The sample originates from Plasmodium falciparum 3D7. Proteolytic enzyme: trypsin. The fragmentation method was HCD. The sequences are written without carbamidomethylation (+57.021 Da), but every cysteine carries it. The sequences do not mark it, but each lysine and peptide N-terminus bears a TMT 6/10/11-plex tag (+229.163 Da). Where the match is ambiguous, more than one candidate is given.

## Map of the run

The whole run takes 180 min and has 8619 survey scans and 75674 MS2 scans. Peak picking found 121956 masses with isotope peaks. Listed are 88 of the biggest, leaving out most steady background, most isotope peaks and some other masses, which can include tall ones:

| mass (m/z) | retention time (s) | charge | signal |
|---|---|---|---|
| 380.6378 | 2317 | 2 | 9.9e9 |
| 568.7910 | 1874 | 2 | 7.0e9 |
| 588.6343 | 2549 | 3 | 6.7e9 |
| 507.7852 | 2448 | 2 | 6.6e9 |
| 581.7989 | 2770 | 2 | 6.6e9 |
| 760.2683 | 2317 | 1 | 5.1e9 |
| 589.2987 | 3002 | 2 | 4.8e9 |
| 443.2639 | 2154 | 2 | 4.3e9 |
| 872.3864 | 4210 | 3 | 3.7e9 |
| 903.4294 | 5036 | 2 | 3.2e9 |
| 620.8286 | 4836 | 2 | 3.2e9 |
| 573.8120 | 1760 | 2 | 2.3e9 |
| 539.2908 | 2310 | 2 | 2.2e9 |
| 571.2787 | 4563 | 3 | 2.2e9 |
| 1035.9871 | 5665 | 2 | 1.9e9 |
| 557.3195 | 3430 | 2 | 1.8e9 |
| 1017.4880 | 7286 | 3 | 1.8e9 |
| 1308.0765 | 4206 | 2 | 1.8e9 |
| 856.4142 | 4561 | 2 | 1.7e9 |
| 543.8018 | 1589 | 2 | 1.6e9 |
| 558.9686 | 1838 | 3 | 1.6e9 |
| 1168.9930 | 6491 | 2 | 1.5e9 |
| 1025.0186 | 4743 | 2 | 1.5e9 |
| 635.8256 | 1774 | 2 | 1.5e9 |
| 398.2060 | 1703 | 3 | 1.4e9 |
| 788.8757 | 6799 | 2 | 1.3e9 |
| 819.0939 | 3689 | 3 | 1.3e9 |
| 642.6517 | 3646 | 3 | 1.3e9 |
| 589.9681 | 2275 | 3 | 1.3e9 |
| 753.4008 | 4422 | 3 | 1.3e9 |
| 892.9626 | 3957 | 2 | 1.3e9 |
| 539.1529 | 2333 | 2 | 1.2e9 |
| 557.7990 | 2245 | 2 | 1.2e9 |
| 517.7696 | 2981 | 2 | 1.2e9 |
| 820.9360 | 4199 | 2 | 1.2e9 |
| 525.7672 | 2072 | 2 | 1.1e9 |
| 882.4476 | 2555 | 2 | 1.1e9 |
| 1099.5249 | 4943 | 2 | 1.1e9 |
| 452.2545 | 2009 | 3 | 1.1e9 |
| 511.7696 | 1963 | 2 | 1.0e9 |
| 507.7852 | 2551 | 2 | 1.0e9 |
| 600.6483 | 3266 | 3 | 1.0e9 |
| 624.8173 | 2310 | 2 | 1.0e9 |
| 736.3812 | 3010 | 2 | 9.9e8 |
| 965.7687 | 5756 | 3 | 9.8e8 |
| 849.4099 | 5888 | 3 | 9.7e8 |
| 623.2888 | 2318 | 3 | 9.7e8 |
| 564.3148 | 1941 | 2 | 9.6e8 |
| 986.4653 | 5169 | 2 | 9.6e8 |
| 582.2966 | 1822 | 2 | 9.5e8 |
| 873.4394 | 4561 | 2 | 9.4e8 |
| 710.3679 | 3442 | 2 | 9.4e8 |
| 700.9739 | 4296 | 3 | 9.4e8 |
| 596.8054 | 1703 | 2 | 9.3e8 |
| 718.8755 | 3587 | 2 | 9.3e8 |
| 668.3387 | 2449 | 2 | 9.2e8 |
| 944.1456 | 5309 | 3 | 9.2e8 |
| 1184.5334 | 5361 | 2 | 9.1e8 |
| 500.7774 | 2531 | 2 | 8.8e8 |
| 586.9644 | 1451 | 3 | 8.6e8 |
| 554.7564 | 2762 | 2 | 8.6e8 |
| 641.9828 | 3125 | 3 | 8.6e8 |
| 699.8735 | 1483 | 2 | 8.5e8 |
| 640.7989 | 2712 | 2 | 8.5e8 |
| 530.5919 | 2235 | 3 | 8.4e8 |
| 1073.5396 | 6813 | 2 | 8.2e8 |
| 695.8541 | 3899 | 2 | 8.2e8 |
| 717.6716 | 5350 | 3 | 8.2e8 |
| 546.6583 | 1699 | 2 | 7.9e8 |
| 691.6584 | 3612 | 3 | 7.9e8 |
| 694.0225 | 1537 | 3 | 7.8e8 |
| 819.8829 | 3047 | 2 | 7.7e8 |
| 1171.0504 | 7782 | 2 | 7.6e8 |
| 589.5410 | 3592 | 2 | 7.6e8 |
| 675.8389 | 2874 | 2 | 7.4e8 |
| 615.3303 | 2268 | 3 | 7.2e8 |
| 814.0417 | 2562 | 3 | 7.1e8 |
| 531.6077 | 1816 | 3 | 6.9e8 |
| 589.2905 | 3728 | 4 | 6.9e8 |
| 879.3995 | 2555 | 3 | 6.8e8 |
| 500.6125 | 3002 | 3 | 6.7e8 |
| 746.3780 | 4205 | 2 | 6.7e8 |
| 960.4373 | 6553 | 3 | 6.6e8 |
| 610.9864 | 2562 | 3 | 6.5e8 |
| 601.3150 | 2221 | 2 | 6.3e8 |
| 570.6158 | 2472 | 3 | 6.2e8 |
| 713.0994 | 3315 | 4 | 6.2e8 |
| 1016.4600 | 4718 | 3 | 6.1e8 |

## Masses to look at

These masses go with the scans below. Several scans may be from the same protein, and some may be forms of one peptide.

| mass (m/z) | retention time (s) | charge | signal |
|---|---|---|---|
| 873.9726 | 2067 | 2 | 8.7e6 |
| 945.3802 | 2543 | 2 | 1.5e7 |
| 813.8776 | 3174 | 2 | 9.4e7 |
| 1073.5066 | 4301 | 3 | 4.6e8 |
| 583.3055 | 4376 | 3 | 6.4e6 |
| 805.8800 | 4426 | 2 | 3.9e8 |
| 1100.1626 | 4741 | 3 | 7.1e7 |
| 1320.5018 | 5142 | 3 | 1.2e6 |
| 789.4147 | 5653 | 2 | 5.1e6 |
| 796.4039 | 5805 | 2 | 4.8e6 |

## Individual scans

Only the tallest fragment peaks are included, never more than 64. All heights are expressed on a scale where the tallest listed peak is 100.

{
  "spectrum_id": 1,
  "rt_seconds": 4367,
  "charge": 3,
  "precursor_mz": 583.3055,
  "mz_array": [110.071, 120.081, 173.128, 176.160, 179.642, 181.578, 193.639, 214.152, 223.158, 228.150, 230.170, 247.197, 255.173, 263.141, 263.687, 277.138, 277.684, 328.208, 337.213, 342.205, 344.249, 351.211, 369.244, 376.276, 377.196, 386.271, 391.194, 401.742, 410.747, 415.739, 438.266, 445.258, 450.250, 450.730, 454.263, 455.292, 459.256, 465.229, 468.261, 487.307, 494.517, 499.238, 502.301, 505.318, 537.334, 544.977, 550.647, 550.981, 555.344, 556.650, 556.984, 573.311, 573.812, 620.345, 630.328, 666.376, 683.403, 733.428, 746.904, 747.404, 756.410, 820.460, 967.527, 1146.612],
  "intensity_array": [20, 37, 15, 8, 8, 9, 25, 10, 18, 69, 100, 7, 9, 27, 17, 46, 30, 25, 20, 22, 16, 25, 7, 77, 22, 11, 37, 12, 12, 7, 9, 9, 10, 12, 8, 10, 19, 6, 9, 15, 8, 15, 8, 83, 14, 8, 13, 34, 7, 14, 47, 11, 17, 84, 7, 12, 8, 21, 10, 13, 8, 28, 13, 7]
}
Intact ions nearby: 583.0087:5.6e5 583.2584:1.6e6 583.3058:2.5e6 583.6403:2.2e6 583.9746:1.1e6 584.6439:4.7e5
Match: RS(+79.97)VEFSLDEK
Certainty: 0.99
From: EELM2 domain-containing protein, putative (PF3D7_1141800, Q8IHU7)
Labelled peaks: {"Imm-F": 120.081, "b1^2+": 193.639, "b2-H3PO4^2+": 228.150, "tag ion": 230.170, "b2^2+": 277.138, "b3-H3PO4^2+": 277.684, "b4-H3PO4^2+": 342.205, "y1": 376.276, "b1": 386.271, "b4^2+": 391.194, "b5-H3PO4^2+": 415.739, "b2-H3PO4": 455.292, "b6-H3PO4^2+": 459.256, "y2-H2O": 487.307, "b6-H2O^2+": 499.238, "y2": 505.318, "precursor-H3PO4^3+": 550.647, "b8-H3PO4^2+": 573.311, "y3": 620.345, "b4-H3PO4": 683.403, "y4": 733.428, "y5": 820.460, "y6": 967.527}

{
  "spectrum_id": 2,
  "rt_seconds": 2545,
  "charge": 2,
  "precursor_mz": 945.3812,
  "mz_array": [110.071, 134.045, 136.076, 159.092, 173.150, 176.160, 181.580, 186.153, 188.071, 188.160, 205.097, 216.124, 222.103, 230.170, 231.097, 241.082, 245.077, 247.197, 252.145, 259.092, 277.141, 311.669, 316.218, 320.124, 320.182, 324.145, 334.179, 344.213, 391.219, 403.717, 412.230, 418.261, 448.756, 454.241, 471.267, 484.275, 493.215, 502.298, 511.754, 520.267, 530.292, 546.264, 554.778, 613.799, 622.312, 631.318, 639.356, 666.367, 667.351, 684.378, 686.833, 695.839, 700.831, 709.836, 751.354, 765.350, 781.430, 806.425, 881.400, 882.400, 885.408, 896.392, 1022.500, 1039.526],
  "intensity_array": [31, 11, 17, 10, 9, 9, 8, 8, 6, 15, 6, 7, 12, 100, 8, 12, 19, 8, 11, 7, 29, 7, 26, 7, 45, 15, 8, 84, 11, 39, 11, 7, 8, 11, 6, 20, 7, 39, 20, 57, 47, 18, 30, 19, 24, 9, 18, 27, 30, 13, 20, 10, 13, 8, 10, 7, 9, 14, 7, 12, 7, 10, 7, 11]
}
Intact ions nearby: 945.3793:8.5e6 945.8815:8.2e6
Match: NWHRTDS(+79.97)YEEED
Certainty: 0.99
From: Dynamin-like protein, putative (PF3D7_1218500, Q8I5M3)
Labelled peaks: {"Imm-H": 110.071, "y1": 134.045, "Imm-Y": 136.076, "Imm-W": 159.092, "tag ion": 230.170, "internal-EE-CO": 231.097, "internal-EE-H2O": 241.082, "y2-H2O": 245.077, "internal-EE": 259.092, "a1": 316.218, "internal-WH": 324.145, "b1": 344.213, "a2": 502.298, "b6-NH3^2+": 511.754, "b6^2+": 520.267, "b2": 530.292, "b7-H3PO4^2+": 554.778, "a3": 639.356, "b3": 667.351, "b9-H3PO4^2+": 700.831, "b10-H3PO4^2+": 765.350, "b4-NH3": 806.425, "precursor-H3PO4^2+": 896.392, "b6-NH3": 1022.500, "b6": 1039.526}

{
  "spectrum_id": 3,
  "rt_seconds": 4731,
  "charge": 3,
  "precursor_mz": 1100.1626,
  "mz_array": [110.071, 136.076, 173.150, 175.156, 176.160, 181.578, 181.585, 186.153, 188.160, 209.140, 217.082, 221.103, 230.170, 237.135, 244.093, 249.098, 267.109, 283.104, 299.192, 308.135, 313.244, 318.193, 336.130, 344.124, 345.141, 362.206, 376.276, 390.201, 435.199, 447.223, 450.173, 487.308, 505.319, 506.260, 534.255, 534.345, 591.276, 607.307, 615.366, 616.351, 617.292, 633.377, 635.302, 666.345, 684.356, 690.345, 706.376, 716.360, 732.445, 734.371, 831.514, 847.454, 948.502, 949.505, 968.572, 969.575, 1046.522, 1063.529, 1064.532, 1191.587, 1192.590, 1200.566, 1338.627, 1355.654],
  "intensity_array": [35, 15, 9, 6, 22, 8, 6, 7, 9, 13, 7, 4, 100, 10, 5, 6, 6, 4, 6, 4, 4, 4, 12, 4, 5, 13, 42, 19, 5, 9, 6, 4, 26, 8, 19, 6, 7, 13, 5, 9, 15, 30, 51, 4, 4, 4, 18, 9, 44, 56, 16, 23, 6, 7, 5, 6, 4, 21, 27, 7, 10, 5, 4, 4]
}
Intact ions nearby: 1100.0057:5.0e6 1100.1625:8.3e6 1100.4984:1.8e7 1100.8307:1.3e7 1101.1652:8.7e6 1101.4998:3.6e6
Match: CGSTVITDQY(+79.97)VSGQDNS(+79.97)EHVVQEK
Certainty: 0.35
Runners-up: CGSTVITDQY(+79.97)VS(+79.97)GQDNSEHVVQEK - 0.30; CGSTVITDQYVS(+79.97)GQDNS(+79.97)EHVVQEK - 0.30
Localization is not certain.
From: DNA/RNA-binding protein ALBA1 (ALBA1, Q8IAX8)
Labelled peaks for the leading candidate: {"Imm-H": 110.071, "Imm-Y": 136.076, "internal-HV-CO": 209.140, "internal-TD": 217.082, "tag ion": 230.170, "internal-HV": 237.135, "internal-DQ": 244.093, "internal-EH-H2O": 249.098, "internal-EH": 267.109, "internal-TDQ": 345.141, "a1": 362.206, "y1": 376.276, "b1": 390.201, "b2": 447.223, "y2-H2O": 487.308, "y2": 505.319, "a3": 506.260, "b3": 534.255, "a4": 607.307, "y3-H2O": 615.366, "y3-NH3": 616.351, "b4-H2O": 617.292, "y3": 633.377, "b4": 635.302, "a5": 706.376, "b5-H2O": 716.360, "y4": 732.445, "b5": 734.371, "y5": 831.514, "b6": 847.454, "b7": 948.502, "b7 isotope": 949.505, "y6": 968.572, "y6 isotope": 969.575, "b8": 1063.529, "b8 isotope": 1064.532, "b9": 1191.587}

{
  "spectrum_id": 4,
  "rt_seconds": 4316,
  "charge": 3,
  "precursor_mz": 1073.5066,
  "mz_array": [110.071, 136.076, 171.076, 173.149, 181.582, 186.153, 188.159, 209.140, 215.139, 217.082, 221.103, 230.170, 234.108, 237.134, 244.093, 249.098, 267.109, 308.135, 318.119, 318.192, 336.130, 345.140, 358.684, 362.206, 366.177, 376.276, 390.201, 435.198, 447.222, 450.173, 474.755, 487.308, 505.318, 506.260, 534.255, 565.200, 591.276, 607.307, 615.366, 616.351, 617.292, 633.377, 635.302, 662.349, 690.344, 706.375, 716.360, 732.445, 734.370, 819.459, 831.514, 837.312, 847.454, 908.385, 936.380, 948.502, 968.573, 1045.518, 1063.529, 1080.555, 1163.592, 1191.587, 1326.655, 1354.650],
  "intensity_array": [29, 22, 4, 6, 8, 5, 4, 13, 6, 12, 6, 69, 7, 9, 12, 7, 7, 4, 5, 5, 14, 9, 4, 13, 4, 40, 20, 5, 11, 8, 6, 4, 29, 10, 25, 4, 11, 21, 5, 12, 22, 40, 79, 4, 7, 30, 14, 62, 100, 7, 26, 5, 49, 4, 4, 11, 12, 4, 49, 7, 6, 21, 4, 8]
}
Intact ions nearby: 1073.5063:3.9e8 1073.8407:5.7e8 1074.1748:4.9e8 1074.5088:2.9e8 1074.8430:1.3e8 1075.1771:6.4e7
Match: CGSTVITDQYVSGQDNS(+79.97)EHVVQEK
Certainty: 0.50
Runners-up: CGSTVITDQYVS(+79.97)GQDNSEHVVQEK - 0.45
Localization is not certain.
From: DNA/RNA-binding protein ALBA1 (ALBA1, Q8IAX8)
Labelled peaks for the leading candidate: {"Imm-H": 110.071, "Imm-Y": 136.076, "internal-HV-CO": 209.140, "internal-IT": 215.139, "internal-TD": 217.082, "tag ion": 230.170, "internal-HV": 237.134, "internal-DQ": 244.093, "internal-EH-H2O": 249.098, "internal-EH": 267.109, "internal-TDQ": 345.140, "a1": 362.206, "internal-EHV": 366.177, "y1": 376.276, "b1": 390.201, "b2": 447.222, "y2-H2O": 487.308, "y2": 505.318, "a3": 506.260, "b3": 534.255, "a4": 607.307, "y3-H2O": 615.366, "y3-NH3": 616.351, "b4-H2O": 617.292, "y3": 633.377, "b4": 635.302, "a5": 706.375, "b5-H2O": 716.360, "y4": 732.445, "b5": 734.370, "a6": 819.459, "y5": 831.514, "b6": 847.454, "b7": 948.502, "y6": 968.573, "b8-H2O": 1045.518, "b8": 1063.529, "a9": 1163.592, "b9": 1191.587, "a10": 1326.655, "b10": 1354.650}

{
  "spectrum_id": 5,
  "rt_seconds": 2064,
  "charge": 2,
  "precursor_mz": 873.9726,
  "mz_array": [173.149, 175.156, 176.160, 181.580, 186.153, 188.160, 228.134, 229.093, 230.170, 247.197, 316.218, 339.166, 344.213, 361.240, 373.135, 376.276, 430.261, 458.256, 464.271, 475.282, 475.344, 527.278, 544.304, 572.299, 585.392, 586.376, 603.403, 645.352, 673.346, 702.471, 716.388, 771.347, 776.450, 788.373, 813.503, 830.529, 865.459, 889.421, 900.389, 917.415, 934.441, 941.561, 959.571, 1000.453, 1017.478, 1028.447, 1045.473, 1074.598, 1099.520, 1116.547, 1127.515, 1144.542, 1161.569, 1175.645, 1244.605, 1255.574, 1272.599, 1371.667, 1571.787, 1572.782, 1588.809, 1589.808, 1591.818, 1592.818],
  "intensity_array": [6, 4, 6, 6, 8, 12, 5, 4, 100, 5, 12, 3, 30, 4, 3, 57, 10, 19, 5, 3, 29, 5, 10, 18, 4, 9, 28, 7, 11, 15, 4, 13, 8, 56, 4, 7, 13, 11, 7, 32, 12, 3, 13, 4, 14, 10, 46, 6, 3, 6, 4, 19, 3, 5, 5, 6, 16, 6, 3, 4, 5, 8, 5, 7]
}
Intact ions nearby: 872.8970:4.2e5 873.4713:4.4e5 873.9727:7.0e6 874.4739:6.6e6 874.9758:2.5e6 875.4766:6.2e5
Match: NNNTDEQVQVK
Certainty: 0.99
From: Dynamin-like protein, putative (PF3D7_1218500, Q8I5M3)
Labelled peaks: {"internal-QV": 228.134, "internal-NN": 229.093, "tag ion": 230.170, "a1": 316.218, "b1": 344.213, "internal-DEQ": 373.135, "y1": 376.276, "a2": 430.261, "b2": 458.256, "y2": 475.344, "a3": 544.304, "b3": 572.299, "y3-H2O": 585.392, "y3-NH3": 586.376, "y3": 603.403, "y9^2+": 645.352, "b4": 673.346, "y4": 702.471, "b5-NH3": 771.347, "b5": 788.373, "y5-NH3": 813.503, "y5": 830.529, "precursor-NH3^2+": 865.459, "a6": 889.421, "b6-NH3": 900.389, "b6": 917.415, "y6-H2O": 941.561, "y6": 959.571, "a7": 1017.478, "b7-NH3": 1028.447, "b7": 1045.473, "y7": 1074.598, "a8": 1116.547, "b8-NH3": 1127.515, "b8": 1144.542, "y8": 1175.645, "a9": 1244.605, "b9-NH3": 1255.574, "b9": 1272.599, "b10": 1371.667}

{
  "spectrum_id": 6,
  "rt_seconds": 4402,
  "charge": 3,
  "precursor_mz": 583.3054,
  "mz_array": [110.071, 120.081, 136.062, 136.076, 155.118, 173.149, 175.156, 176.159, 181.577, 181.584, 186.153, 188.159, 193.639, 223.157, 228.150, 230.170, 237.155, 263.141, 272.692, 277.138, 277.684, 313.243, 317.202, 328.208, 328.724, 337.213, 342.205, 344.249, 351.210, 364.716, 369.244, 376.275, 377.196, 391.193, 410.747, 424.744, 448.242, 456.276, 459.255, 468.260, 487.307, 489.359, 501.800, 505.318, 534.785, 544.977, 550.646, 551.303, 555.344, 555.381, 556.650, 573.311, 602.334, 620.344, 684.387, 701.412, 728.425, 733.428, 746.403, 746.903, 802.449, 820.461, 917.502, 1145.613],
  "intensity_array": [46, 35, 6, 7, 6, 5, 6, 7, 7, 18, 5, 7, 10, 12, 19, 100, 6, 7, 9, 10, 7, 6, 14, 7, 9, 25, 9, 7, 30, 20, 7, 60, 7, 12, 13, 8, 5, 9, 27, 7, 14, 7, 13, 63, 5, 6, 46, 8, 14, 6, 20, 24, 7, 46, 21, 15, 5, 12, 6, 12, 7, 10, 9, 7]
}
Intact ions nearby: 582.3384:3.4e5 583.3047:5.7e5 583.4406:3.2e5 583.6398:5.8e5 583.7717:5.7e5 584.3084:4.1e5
Same precursor as scan 1. A modification may sit on another residue here, which would move the fragments between the two sites. The peaks in common include scan 1's b1^2+, y1, y2, y3 and y4.
Match: RSVEFS(+79.97)LDEK
Certainty: 0.98
From: EELM2 domain-containing protein, putative (PF3D7_1141800, Q8IHU7)
Labelled peaks: {"Imm-F": 120.081, "b1^2+": 193.639, "b2-H2O^2+": 228.150, "tag ion": 230.170, "b2^2+": 237.155, "b3-H2O^2+": 277.684, "b4-H2O^2+": 342.205, "b4^2+": 351.210, "y1": 376.275, "b5^2+": 424.744, "b2-NH3": 456.276, "b6-H3PO4^2+": 459.255, "y2-H2O": 487.307, "y2": 505.318, "precursor-H3PO4^3+": 550.646, "b3-NH3": 555.344, "b8-H3PO4^2+": 573.311, "y3-H2O": 602.334, "y3": 620.344, "b4-NH3": 684.387, "b4": 701.412, "y4": 733.428, "y5-H3PO4": 802.449, "b6-H3PO4": 917.502, "b8-H3PO4": 1145.613}

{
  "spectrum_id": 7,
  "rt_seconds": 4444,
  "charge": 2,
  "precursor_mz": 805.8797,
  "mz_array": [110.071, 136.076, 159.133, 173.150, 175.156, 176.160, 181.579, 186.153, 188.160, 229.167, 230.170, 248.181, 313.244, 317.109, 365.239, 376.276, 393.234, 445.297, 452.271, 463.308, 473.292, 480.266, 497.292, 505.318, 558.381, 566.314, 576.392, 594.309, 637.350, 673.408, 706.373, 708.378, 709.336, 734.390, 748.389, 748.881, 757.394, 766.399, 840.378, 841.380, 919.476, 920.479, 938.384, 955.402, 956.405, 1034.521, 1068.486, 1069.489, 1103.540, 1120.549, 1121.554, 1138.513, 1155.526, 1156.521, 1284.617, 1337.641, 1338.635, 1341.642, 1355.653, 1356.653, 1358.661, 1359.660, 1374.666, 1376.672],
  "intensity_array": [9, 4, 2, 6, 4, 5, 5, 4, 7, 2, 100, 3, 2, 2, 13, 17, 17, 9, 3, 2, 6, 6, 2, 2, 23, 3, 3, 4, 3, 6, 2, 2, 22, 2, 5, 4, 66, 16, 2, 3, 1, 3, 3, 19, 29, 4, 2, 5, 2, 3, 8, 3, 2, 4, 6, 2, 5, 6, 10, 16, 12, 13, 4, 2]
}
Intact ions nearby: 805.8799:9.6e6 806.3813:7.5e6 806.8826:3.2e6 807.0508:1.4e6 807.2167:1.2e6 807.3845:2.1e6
Match: YSNDMDLS(+79.97)K
Certainty: 0.99
From: Dynamin-like protein, putative (PF3D7_1218500, Q8I5M3)
Labelled peaks: {"Imm-Y": 136.076, "tag ion": 230.170, "internal-SND": 317.109, "a1": 365.239, "y1": 376.276, "b1": 393.234, "y2-H3PO4": 445.297, "a2": 452.271, "b2": 480.266, "y3-H3PO4": 558.381, "a3": 566.314, "b3": 594.309, "y4-H3PO4": 673.408, "b4": 709.336, "b5": 840.378, "y6-H3PO4": 919.476, "b6-NH3": 938.384, "b6": 955.402, "b7": 1068.486, "y8-H3PO4": 1120.549}

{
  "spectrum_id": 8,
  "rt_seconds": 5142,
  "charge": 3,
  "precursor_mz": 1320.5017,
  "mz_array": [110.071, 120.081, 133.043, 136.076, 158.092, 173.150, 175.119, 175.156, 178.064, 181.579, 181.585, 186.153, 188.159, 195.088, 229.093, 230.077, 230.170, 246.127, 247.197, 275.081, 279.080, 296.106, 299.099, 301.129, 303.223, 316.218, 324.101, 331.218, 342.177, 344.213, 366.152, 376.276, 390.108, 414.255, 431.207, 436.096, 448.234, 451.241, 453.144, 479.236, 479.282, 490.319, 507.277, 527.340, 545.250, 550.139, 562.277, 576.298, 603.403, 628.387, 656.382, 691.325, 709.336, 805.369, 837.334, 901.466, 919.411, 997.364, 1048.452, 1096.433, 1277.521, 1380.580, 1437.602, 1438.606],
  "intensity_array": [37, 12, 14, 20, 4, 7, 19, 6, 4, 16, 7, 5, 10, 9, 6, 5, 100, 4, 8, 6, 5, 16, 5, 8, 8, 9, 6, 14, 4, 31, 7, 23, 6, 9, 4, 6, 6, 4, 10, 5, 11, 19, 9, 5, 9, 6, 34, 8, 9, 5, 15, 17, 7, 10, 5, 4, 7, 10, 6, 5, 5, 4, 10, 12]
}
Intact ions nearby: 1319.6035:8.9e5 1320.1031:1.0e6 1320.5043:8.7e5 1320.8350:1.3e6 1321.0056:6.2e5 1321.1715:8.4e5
Match: NYS(+79.97)DNNENDSFCYECYHGGNLVCCDNCIR selected as M+1
Certainty: 0.99
From: EELM2 domain-containing protein, putative (PF3D7_1141800, Q8IHU7)
Labelled peaks: {"Imm-H": 110.071, "Imm-F": 120.081, "Imm-C(cam)": 133.043, "Imm-Y": 136.076, "y1-NH3": 158.092, "y1": 175.119, "internal-HG": 195.088, "internal-NN": 229.093, "internal-DN": 230.077, "tag ion": 230.170, "internal-NC": 275.081, "internal-CY-CO": 296.106, "internal-YH": 301.129, "a1": 316.218, "internal-CY": 324.101, "internal-GGNL": 342.177, "b1": 344.213, "internal-HGGN": 366.152, "internal-CDN": 390.108, "y3-NH3": 431.207, "internal-CCD": 436.096, "y3": 448.234, "internal-CYE": 453.144, "a2": 479.282, "b2": 507.277, "y4-NH3": 545.250, "internal-CCDN": 550.139, "y4": 562.277, "b3-H3PO4": 576.298, "b4-H3PO4": 691.325, "b5-H3PO4": 805.369, "y6": 837.334, "b6-H3PO4": 919.411, "y7": 997.364, "b7-H3PO4": 1048.452, "y8": 1096.433, "b9-H3PO4": 1277.521, "y11": 1380.580, "y12": 1437.602, "y12 isotope": 1438.606}

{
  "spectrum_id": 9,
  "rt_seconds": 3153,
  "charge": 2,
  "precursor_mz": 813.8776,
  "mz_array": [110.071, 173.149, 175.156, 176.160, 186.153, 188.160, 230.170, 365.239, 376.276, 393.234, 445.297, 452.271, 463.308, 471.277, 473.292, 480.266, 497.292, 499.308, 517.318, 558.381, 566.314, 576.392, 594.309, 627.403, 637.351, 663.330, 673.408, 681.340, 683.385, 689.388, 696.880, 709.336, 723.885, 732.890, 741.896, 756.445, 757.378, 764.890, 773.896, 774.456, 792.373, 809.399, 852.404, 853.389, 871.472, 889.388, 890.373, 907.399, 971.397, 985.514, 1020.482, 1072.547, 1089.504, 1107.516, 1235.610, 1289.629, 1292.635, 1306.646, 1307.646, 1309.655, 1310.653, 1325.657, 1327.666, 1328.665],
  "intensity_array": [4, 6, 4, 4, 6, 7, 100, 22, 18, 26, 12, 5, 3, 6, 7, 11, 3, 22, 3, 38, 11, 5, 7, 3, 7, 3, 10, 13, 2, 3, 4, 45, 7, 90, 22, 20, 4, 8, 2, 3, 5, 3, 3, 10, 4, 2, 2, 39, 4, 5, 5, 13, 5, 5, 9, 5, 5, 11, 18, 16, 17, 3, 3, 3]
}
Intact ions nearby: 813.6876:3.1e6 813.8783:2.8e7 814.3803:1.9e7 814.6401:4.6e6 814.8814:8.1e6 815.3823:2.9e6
Relative to scan 7, this peptide measures about 16.00 Da heavier. Recurring here: that scan's b1, b2, b3, b4 and y1. Shifted by that mass: that scan's b6 to 971.397.
Match: YSNDM(+15.99)DLS(+79.97)K
Certainty: 0.99
From: Dynamin-like protein, putative (PF3D7_1218500, Q8I5M3)
Labelled peaks: {"tag ion": 230.170, "a1": 365.239, "y1": 376.276, "b1": 393.234, "y2-H3PO4": 445.297, "a2": 452.271, "b2": 480.266, "y3-H3PO4": 558.381, "a3": 566.314, "b3": 594.309, "y4-H3PO4": 673.408, "a4": 681.340, "b4": 709.336, "precursor-H3PO4^2+": 764.890, "b5-CH4SO": 792.373, "b6-CH4SO": 907.399, "b6": 971.397, "b7-CH4SO": 1020.482}

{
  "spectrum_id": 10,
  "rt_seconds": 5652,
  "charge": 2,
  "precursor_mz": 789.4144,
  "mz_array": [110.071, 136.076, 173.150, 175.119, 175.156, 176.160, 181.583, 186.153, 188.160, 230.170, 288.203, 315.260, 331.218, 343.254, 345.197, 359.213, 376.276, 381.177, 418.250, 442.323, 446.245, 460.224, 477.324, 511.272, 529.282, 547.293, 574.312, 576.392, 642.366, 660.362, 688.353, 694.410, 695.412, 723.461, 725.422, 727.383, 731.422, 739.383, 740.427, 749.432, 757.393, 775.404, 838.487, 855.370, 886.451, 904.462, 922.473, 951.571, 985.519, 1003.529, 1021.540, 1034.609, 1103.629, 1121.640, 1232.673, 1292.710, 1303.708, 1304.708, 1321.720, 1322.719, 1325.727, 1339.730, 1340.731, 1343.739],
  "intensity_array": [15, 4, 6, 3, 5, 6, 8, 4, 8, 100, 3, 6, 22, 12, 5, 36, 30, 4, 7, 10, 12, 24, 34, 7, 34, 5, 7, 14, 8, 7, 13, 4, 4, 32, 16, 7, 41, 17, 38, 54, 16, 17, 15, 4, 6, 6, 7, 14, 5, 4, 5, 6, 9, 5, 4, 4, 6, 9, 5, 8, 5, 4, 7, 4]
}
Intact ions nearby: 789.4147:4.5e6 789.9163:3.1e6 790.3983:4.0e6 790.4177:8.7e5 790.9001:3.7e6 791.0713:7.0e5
Match: EST(+79.97)LDFVTK
Certainty: 0.99
From: Dynamin-like protein, putative (PF3D7_1218500, Q8I5M3)
Labelled peaks: {"tag ion": 230.170, "a1": 331.218, "b1": 359.213, "y1": 376.276, "a2": 418.250, "b2": 446.245, "y2": 477.324, "b3-H3PO4": 529.282, "y3": 576.392, "b4-H3PO4": 642.366, "y4": 723.461, "precursor-H3PO4^2+": 740.427, "b5-H3PO4": 757.393, "y5": 838.487, "b5": 855.370, "b6-H3PO4": 904.462, "y6": 951.571, "b7-H3PO4": 1003.529, "y7-H3PO4": 1034.609, "y8-H3PO4": 1121.640}

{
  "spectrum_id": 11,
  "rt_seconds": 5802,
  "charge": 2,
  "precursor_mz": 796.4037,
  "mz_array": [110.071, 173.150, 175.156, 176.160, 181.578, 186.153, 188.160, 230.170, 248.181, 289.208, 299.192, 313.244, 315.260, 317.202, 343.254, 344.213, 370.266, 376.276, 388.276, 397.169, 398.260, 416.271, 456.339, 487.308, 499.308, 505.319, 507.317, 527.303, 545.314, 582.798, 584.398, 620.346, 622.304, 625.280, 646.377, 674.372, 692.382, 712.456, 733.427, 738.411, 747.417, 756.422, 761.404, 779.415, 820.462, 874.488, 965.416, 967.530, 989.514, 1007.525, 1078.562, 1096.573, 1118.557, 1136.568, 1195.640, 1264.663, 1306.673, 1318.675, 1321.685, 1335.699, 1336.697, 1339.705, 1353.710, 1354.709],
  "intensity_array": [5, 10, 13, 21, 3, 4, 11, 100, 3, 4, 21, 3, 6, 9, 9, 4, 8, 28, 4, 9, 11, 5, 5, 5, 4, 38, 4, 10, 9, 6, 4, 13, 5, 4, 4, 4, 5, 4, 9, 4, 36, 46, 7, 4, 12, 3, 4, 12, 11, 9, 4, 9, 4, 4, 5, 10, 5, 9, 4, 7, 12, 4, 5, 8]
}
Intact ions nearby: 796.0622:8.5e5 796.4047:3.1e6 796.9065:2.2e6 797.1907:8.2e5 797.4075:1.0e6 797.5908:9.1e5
Compared with scan 6, this peptide measures about 156.10 Da lighter. The peaks in common include scan 6's y1, y2, y3 and y4.
Match: S(+79.97)VEFSLDEK
Certainty: 0.99
From: EELM2 domain-containing protein, putative (PF3D7_1141800, Q8IHU7)
Labelled peaks: {"tag ion": 230.170, "y1": 376.276, "b1": 397.169, "b2-H3PO4": 398.260, "y2-H2O": 487.308, "y2": 505.319, "b3-H3PO4": 527.303, "y3": 620.346, "b3": 625.280, "b4-H3PO4": 674.372, "y4": 733.427, "precursor-H3PO4^2+": 747.417, "b5-H3PO4": 761.404, "y5": 820.462, "b6-H3PO4": 874.488, "y6": 967.530, "b7-H3PO4": 989.514, "y7-H2O": 1078.562, "y7": 1096.573, "b8-H3PO4": 1118.557, "y8": 1195.640}

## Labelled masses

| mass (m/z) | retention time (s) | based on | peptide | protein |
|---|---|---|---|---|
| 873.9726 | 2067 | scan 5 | NNNTDEQVQVK | Dynamin-like protein, putative (Q8I5M3) |
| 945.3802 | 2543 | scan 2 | NWHRTDS(+79.97)YEEED | Dynamin-like protein, putative (Q8I5M3) |
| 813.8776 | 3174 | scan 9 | YSNDM(+15.99)DLS(+79.97)K | Dynamin-like protein, putative (Q8I5M3) |
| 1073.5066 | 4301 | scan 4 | CGSTVITDQYVSGQDNS(+79.97)EHVVQEK (site uncertain) | ALBA1 |
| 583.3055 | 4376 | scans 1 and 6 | RS(+79.97)VEFSLDEK | EELM2 domain-containing protein, putative (Q8IHU7) |
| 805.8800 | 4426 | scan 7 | YSNDMDLS(+79.97)K | Dynamin-like protein, putative (Q8I5M3) |
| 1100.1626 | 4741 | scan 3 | CGSTVITDQY(+79.97)VSGQDNS(+79.97)EHVVQEK (site uncertain) | ALBA1 |
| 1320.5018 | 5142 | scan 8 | NYS(+79.97)DNNENDSFCYECYHGGNLVCCDNCIR selected as M+1 | EELM2 domain-containing protein, putative (Q8IHU7) |
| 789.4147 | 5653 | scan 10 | EST(+79.97)LDFVTK | Dynamin-like protein, putative (Q8I5M3) |
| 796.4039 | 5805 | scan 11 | S(+79.97)VEFSLDEK | EELM2 domain-containing protein, putative (Q8IHU7) |

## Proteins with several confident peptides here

- Scans 1, 6, 8 and 11: 3 peptides of EELM2 domain-containing protein, putative (PF3D7_1141800, Q8IHU7). These scans cover residues 64-92 and 312-321 of its 394 residues.
- Scans 2, 5, 7, 9 and 10: 4 peptides of Dynamin-like protein, putative (PF3D7_1218500, Q8I5M3). These scans cover residues 461-469, 561-571, 1033-1041 and 1050-1061 of its 1061 residues.